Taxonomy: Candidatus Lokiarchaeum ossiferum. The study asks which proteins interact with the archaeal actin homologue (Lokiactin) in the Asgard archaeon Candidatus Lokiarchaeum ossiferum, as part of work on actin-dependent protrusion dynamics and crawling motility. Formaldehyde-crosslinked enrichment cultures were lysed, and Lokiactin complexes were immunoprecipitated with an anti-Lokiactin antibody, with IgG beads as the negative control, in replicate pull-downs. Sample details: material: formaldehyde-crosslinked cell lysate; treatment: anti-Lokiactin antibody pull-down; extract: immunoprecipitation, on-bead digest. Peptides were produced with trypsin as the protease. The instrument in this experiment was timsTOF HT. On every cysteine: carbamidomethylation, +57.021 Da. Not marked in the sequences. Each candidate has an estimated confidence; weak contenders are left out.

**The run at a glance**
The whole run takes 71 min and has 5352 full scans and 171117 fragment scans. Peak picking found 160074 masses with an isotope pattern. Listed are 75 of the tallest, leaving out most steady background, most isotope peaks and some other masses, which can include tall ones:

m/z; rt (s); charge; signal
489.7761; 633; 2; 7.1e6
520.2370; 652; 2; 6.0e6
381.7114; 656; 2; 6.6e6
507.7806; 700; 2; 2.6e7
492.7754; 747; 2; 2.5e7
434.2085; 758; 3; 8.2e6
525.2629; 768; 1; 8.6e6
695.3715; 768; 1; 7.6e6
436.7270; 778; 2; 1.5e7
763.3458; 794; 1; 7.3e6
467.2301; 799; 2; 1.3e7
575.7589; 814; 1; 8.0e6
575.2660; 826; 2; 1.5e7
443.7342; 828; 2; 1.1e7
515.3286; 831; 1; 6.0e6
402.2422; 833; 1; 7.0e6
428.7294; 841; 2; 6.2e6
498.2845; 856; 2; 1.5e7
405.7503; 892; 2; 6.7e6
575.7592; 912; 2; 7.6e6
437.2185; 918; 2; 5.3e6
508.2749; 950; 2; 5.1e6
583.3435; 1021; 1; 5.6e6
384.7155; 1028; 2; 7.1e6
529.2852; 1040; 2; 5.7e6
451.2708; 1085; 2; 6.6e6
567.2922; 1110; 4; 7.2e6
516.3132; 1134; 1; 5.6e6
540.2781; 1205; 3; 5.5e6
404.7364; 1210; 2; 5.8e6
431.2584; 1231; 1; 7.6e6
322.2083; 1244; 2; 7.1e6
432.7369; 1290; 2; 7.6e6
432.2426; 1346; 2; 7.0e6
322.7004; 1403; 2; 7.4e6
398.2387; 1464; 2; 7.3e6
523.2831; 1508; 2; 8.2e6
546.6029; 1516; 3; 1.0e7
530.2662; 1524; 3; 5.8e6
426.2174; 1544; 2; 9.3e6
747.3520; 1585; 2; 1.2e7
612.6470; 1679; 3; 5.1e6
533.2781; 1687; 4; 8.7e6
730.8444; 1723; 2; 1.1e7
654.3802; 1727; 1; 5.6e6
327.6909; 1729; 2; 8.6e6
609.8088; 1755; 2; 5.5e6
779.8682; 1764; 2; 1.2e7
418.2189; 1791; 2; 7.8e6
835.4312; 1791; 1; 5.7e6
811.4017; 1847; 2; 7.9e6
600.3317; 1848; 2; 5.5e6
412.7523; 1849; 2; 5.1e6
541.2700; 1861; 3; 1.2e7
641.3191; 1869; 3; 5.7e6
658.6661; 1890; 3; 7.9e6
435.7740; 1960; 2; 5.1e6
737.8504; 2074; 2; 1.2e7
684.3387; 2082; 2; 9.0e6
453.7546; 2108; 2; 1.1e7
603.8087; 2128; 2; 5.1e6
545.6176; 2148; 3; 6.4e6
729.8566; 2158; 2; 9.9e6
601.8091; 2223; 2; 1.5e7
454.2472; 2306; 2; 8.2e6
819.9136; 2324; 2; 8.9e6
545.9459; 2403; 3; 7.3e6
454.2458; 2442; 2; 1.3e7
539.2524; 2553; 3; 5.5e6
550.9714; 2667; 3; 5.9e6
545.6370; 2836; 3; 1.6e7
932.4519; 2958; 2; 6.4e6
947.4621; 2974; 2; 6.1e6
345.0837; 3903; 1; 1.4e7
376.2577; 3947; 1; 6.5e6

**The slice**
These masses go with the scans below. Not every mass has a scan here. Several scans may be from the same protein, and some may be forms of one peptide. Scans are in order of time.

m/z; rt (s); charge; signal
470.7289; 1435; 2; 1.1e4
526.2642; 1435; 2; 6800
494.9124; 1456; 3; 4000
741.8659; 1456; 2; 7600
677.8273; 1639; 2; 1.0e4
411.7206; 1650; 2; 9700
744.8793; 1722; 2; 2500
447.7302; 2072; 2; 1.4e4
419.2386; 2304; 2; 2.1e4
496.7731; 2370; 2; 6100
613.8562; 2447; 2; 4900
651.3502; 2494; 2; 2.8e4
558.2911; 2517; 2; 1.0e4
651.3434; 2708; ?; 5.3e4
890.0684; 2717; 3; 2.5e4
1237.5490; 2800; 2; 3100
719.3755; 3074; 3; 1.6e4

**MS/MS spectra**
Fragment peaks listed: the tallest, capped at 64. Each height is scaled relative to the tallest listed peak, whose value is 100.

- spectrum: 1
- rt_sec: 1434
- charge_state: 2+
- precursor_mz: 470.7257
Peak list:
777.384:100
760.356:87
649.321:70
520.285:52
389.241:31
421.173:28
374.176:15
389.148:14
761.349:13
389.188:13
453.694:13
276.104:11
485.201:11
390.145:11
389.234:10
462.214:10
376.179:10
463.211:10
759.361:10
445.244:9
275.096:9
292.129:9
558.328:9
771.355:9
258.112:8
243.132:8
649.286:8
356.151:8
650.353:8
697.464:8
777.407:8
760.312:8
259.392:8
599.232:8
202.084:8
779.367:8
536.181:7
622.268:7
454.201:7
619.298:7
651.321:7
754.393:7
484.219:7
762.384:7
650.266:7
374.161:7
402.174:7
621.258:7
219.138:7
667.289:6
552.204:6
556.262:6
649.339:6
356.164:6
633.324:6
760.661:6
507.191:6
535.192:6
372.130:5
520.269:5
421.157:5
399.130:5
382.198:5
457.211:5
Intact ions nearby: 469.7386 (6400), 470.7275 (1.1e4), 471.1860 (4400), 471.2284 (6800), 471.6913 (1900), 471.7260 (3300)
What it could be:
* YQEMLEK, 80%
* another sequence or form, 20%
Fragment ions:
243.132 int. LE
292.129 b2
356.164 int. EML-H2O
374.176 int. EML
389.148 int. QEM
389.188 y6(2+)
389.241 y3
421.173 b3
462.214 precursor-NH3(2+)
520.285 y4
535.192 b4-NH3
552.204 b4
649.321 y5
759.361 y6-H2O
760.356 y6-NH3
777.384 y6

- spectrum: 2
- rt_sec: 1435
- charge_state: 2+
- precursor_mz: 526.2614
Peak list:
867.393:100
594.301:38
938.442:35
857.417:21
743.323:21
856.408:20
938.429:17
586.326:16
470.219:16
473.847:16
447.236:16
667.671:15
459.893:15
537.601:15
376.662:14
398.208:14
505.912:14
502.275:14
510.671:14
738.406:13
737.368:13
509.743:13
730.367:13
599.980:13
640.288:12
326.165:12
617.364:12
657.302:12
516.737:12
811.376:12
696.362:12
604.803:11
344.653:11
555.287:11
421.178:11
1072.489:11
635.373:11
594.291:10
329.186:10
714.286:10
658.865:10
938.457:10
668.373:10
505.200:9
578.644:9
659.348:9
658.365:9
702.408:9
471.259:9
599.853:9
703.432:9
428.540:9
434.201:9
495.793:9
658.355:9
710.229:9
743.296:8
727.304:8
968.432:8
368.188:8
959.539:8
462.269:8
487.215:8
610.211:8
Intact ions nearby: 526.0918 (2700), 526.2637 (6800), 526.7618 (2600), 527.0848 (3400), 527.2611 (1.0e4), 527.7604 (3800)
What it could be:
* IAGSEFSANR, 99%
Fragment ions:
329.186 b4
434.201 y8(2+)
447.236 y4
594.301 y5
867.393 y8
938.429 y9

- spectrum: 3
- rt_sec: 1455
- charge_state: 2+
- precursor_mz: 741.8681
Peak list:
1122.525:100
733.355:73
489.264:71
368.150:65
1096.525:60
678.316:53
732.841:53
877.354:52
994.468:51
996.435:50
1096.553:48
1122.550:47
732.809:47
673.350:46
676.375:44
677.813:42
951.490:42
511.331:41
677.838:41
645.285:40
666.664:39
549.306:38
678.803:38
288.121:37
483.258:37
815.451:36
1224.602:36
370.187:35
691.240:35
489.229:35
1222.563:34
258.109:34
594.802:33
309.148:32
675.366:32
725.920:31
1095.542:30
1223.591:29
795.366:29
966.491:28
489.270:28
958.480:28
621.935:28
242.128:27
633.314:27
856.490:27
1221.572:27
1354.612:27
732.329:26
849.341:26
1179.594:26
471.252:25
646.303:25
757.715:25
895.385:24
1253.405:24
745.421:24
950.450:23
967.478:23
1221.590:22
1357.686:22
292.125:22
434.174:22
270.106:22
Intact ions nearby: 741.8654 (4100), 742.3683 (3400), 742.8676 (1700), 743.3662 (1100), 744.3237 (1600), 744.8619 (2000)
What it could be:
* KMQEQYSVQVDK, 99%
Fragment ions:
242.128 b2-H2O
370.187 b3-H2O
471.252 y4-H2O
489.229 b8-NH3(2+)
489.264 y4
675.366 y6
677.813 y11(2+)
678.316 y11(2+) 13C
733.355 precursor-NH3(2+)
895.385 b7
966.491 y8
994.468 b8
1095.542 y9
1122.525 b9
1221.590 b10
1223.591 y10
1224.602 y10 13C
1354.612 y11

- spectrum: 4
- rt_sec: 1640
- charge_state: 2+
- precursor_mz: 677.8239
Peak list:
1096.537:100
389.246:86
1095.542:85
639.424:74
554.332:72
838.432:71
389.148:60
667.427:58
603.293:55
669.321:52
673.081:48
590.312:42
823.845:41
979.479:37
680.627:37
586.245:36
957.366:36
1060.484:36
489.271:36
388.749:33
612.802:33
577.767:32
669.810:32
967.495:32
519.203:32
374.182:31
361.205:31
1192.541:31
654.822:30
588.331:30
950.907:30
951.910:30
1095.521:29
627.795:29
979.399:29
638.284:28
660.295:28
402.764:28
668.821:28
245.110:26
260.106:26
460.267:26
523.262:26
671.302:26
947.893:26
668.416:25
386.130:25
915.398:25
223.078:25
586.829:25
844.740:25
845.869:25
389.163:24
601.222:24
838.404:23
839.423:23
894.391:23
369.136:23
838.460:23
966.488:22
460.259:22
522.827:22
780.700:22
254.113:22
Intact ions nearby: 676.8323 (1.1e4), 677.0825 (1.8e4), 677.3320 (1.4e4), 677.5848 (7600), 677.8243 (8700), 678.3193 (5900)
Compared with scan 3, this peptide measures about 128.09 Da lighter. The peaks in common include that scan's y4, y8 and y9.
What it could be:
* MQEQYSVQVDK, 99%
Fragment ions:
245.110 y2-NH3
260.106 b2
361.205 y3
389.148 b3
489.271 y4
588.331 y5
603.293 y10-H2O(2+)
668.821 precursor-H2O(2+)
838.432 y7
966.488 y8
1095.542 y9
1096.537 y9 13C

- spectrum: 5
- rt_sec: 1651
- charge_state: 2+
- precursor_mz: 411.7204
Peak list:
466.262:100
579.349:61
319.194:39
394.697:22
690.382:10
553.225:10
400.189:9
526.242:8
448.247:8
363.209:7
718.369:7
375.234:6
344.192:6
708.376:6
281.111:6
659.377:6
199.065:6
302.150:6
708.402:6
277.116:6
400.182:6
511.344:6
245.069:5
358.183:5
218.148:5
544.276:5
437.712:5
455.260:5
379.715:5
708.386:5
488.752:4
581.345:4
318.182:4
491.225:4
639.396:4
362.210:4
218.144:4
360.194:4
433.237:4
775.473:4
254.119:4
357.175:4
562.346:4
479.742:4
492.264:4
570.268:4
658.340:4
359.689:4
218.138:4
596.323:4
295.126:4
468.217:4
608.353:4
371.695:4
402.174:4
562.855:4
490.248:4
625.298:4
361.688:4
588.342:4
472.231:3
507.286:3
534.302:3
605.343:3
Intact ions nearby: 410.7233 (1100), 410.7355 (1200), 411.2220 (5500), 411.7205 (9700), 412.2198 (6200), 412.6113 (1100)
What it could be:
* NELFTAK, 98%
Fragment ions:
218.148 y2
319.194 y3
357.175 b3
448.247 y4-H2O
466.262 y4
579.349 y5
690.382 y6-H2O
708.386 y6

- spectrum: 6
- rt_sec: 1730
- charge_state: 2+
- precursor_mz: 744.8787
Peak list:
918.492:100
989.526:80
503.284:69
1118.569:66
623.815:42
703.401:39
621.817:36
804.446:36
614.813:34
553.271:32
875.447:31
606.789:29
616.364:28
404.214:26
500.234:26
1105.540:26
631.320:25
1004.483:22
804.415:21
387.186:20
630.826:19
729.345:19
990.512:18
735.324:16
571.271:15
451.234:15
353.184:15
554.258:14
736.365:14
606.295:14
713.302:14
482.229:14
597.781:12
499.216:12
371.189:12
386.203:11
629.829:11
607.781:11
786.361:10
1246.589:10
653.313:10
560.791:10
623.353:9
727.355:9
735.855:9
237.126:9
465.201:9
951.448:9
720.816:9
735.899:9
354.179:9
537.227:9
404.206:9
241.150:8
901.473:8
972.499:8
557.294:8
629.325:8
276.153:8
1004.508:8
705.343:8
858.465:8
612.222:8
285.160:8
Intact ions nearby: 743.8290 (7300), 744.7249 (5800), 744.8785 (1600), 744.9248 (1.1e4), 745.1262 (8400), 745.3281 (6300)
What it could be:
* ELQEANTSIVQEK, 99%
Fragment ions:
276.153 y2
353.184 b3-H2O
371.189 b3
386.203 y3-H2O
387.186 y3-NH3
404.214 y3
451.234 y8-NH3(2+)
482.229 b4-H2O
500.234 b4
503.284 y4
571.271 b5
614.813 y11-H2O(2+)
616.364 y5
623.815 y11(2+)
703.401 y6
736.365 precursor-NH3(2+)
786.361 b7
804.446 y7
901.473 y8-NH3
918.492 y8
972.499 y9-NH3
989.526 y9
1118.569 y10

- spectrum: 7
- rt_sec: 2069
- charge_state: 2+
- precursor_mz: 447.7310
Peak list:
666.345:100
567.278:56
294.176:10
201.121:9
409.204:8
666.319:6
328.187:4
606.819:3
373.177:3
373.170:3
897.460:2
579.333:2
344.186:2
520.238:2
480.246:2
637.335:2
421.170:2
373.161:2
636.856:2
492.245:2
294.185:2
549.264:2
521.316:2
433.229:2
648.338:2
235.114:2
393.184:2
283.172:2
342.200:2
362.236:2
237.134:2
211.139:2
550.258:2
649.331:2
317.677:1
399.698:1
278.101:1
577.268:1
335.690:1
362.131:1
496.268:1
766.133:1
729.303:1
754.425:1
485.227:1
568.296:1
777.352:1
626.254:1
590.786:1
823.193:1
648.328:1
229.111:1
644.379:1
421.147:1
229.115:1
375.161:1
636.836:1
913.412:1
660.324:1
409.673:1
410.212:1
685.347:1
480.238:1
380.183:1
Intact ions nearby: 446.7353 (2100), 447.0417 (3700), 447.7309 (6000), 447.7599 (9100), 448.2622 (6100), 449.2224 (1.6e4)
What it could be:
* DIVSADFK, 98%
Fragment ions:
201.121 a2
229.115 b2
294.185 y2
328.187 b3
373.170 int. VSAD
409.204 y3
421.170 int. SADF
480.246 y4
549.264 y5-H2O
567.278 y5
648.338 y6-H2O
666.345 y6

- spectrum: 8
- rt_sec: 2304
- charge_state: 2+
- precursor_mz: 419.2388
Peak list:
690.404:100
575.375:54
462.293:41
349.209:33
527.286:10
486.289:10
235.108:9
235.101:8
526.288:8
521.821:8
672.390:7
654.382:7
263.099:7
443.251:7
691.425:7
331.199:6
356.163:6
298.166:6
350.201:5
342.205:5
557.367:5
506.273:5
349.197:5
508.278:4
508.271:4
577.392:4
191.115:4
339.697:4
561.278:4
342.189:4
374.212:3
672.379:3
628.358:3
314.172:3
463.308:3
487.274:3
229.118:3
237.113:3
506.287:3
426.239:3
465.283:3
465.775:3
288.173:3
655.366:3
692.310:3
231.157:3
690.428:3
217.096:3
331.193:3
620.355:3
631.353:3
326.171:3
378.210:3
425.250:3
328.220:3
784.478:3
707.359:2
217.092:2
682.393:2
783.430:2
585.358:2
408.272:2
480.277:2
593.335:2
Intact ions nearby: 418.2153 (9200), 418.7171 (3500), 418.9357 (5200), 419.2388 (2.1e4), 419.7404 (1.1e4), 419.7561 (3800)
What it could be:
* FDILTTK, 99%
Fragment ions:
229.118 int. DI
235.108 a2
263.099 b2
331.199 y3-H2O
342.205 int. DIL
349.209 y3
443.251 int. DILT
462.293 y4
557.367 y5-H2O
575.375 y5
672.390 y6-H2O
690.404 y6

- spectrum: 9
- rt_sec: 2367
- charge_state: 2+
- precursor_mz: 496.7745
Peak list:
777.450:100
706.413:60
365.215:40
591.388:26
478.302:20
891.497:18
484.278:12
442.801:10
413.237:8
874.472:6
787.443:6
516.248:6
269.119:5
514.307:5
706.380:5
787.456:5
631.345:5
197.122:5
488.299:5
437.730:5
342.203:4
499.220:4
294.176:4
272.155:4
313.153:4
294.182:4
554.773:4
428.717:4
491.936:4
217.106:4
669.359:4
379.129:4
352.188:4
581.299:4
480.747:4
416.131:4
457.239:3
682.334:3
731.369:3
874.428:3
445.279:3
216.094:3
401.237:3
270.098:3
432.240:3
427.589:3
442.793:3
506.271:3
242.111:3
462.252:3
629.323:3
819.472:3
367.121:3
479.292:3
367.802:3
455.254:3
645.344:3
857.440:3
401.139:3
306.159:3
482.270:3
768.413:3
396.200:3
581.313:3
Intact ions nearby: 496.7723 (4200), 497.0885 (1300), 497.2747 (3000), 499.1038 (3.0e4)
What it could be:
* TNADLIAFK, 99%
Fragment ions:
294.182 y2
342.203 int. DLI
365.215 y3
413.237 int. ADLI
437.730 y8-NH3(2+)
445.279 int. LIAF
478.302 y4
591.388 y5
682.334 b7-NH3
706.413 y6
777.450 y7
874.472 y8-NH3
891.497 y8

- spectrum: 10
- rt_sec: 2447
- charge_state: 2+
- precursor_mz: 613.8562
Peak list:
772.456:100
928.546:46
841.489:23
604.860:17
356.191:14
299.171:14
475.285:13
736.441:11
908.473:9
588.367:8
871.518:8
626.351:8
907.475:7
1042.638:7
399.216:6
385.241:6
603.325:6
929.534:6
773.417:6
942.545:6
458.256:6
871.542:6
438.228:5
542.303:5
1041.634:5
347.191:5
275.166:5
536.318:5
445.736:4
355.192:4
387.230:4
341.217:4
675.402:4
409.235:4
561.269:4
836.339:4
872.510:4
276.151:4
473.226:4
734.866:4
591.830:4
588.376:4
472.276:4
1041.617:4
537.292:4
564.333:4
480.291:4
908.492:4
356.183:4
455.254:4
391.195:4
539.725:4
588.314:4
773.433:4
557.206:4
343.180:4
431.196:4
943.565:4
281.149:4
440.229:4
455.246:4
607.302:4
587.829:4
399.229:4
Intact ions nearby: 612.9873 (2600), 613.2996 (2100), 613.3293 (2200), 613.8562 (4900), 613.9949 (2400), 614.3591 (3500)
What it could be:
* NALGVPSITVQK, 99%
Fragment ions:
275.166 y2
299.171 b3
341.217 int. ALGV
356.191 b4
438.228 b5-NH3
455.254 b5
458.256 y4-NH3
475.285 y4
588.376 y5
604.860 precursor-H2O(2+)
626.351 int. PSITVQ
675.402 y6
772.456 y7
871.518 y8
928.546 y9
1041.634 y10

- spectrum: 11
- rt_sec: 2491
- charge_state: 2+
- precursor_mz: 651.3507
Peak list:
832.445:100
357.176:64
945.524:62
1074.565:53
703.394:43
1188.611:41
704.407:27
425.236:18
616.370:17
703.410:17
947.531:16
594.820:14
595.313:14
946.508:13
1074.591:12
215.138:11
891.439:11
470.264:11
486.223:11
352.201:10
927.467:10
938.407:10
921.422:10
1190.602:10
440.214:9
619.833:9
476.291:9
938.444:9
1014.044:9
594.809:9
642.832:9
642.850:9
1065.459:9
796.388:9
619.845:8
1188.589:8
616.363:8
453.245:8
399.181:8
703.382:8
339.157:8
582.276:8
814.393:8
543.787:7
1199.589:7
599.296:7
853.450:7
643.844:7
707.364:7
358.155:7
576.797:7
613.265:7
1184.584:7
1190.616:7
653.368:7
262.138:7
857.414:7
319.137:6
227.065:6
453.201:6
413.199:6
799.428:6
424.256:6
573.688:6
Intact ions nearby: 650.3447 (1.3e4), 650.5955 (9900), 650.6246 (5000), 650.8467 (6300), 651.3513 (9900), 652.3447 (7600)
What it could be:
* INELESQLLDK, 99%
Fragment ions:
262.138 y2
352.201 y6(2+)
357.176 b3
470.264 b4
582.276 b5-NH3
594.809 y10(2+)
599.296 b5
616.363 y5
642.832 precursor-NH3(2+)
703.394 y6
796.388 b7-H2O
814.393 b7
832.445 y7
927.467 b8
945.524 y8
1074.565 y9
1188.611 y10

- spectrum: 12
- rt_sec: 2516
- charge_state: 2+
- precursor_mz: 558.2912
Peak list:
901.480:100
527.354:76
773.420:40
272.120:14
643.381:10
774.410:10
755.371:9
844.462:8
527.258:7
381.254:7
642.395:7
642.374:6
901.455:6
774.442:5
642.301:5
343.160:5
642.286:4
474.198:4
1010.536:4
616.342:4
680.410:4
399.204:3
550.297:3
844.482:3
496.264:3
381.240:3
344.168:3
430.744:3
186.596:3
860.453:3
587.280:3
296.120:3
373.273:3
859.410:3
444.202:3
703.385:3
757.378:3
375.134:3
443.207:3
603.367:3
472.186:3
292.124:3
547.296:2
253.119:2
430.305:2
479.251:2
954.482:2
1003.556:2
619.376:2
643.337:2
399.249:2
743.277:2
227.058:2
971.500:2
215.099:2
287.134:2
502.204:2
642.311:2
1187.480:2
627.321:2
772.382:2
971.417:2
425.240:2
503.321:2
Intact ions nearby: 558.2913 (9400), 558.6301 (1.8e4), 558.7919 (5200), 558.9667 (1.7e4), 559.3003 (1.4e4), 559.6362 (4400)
What it could be:
* DVGAMDPGLLK, 99%
Fragment ions:
215.099 b2
272.120 b3
343.160 b4
375.134 int. GAMD
430.305 y4
474.198 b5
527.354 y5
642.374 y6
773.420 y7
844.462 y8
901.480 y9

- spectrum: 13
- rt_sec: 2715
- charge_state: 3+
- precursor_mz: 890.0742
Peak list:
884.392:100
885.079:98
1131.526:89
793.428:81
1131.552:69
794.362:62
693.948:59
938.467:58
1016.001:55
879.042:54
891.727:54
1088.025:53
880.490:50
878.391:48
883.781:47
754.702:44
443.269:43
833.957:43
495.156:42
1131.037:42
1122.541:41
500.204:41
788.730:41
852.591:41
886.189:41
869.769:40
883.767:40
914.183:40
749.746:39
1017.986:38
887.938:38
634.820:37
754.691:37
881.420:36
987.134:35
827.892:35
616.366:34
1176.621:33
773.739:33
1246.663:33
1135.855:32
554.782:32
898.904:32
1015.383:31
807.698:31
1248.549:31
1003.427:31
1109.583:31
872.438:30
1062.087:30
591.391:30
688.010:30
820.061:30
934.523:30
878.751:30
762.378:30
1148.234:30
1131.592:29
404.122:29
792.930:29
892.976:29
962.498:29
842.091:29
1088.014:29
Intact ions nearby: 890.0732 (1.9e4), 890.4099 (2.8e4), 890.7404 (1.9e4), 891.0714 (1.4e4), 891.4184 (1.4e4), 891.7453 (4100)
What it could be: no reliable match

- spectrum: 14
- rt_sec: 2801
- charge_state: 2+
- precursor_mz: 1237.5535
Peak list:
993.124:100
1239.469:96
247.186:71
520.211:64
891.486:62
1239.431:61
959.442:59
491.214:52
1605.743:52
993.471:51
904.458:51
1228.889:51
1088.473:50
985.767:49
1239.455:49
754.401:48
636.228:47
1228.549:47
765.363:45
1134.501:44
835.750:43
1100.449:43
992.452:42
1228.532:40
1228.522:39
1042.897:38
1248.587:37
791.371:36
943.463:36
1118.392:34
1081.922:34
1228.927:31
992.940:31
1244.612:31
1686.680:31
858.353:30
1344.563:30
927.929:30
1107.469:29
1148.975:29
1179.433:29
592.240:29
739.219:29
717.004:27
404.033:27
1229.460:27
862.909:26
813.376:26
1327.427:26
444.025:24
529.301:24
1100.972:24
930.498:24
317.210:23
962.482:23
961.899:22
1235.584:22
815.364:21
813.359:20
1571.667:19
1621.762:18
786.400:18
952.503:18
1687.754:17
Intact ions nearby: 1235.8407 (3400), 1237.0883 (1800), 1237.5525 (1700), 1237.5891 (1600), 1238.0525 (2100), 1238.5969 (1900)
What it could be:
* IFDDIGELGNGDN[Deamidated]EDDPQPDAVK, 55%
* IFDDIGELGN[Deamidated]GDNEDDPQPDAVK, 10%
* another sequence or form, 35%
The site of the modification is ambiguous.
Fragment ions for the leading candidate:
491.214 b4
529.301 y5
754.401 y7
992.452 y19(2+)
1107.469 y21(2+)
1228.532 y11
1228.549 b12-H2O
1344.563 b13-NH3
1571.667 y15

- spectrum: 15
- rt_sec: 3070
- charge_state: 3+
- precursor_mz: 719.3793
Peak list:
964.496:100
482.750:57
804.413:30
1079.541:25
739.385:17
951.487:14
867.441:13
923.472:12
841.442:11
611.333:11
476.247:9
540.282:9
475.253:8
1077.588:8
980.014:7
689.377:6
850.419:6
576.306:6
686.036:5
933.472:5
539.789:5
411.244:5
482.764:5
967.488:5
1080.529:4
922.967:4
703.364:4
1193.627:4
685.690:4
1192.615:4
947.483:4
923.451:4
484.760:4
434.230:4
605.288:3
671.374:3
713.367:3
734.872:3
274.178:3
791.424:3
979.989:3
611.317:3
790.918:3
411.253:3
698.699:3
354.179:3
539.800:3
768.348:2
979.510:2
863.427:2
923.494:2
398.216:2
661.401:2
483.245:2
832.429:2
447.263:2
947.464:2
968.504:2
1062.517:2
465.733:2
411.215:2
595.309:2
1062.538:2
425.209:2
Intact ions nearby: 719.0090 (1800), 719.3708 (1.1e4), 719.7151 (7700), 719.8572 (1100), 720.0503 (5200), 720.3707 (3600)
What it could be:
* TPIYTLDFQIPQQAEHVR, 98%
Fragment ions:
354.179 int. PQQ
411.244 y3
434.230 y7(2+)
447.263 a4
475.253 b4
482.750 y8(2+)
540.282 y4
576.306 b5
611.333 y5
671.374 b6-H2O
685.690 y17(3+)
689.377 b6
703.364 int. PIYTLD
713.367 precursor-H2O(3+)
739.385 y6
790.918 y13(2+)
791.424 y13(2+) 13C
804.413 b7
832.429 y14-H2O(2+)
841.442 y14(2+)
850.419 y7-NH3
867.441 y7
922.967 y15(2+)
923.494 a8
933.472 b8-H2O
947.464 y8-NH3
951.487 b8
964.496 y8
979.510 y16(2+)
1062.517 b9-NH3
1077.588 y9
1079.541 b9
1192.615 b10
1193.627 b10 13C

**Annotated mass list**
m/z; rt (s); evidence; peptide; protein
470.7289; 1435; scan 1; YQEMLEK (uncertain); Chromosome partition protein Smc (A0ABY6HPH9), if the peptide is right
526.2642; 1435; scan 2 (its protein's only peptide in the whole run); IAGSEFSANR; Oligoendopeptidase F (A0ABY6HTK1) (rests on one peptide)
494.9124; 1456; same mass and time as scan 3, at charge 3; KMQEQYSVQVDK; Chromosome partition protein Smc (A0ABY6HPH9)
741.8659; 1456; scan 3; KMQEQYSVQVDK; Chromosome partition protein Smc (A0ABY6HPH9)
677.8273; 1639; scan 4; MQEQYSVQVDK; Chromosome partition protein Smc (A0ABY6HPH9)
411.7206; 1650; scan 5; NELFTAK; Chromosome partition protein Smc (A0ABY6HPH9)
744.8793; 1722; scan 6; ELQEANTSIVQEK; Chromosome partition protein Smc (A0ABY6HPH9)
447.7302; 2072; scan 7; DIVSADFK; Chromosome partition protein Smc (A0ABY6HPH9)
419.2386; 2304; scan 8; FDILTTK; Ribophorin 1 superfamily protein (A0ABY6HXA6)
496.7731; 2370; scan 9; TNADLIAFK; Chromosome partition protein Smc (A0ABY6HPH9)
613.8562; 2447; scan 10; NALGVPSITVQK; Chromosome partition protein Smc (A0ABY6HPH9)
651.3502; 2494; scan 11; INELESQLLDK; Chromosome partition protein Smc (A0ABY6HPH9)
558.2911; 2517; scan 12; DVGAMDPGLLK; Chromosome partition protein Smc (A0ABY6HPH9)
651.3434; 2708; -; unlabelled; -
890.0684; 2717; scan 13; unlabelled; -
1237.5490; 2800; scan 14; IFDDIGELGNGDN[Deamidated]EDDPQPDAVK (uncertain); Ribophorin 1 superfamily protein (A0ABY6HXA6), if the peptide is right
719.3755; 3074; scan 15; TPIYTLDFQIPQQAEHVR; Ribophorin 1 superfamily protein (A0ABY6HXA6)

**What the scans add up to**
- Scans 3, 4, 5, 6, 7, 9, 10, 11 and 12: 9 peptides of Chromosome partition protein Smc (NEF87_000731, A0ABY6HPH9). These scans cover residues 198-209, 241-253, 274-281, 290-296, 303-313, 365-373 and 404-426 of its 452 residues. Scan 1 may belong here too.
- Scans 8 and 15: 2 peptides of Ribophorin 1 superfamily protein (NEF87_004444, A0ABY6HXA6). These scans cover residues 272-289 and 367-373 of its 616 residues. Scan 14 may belong here too.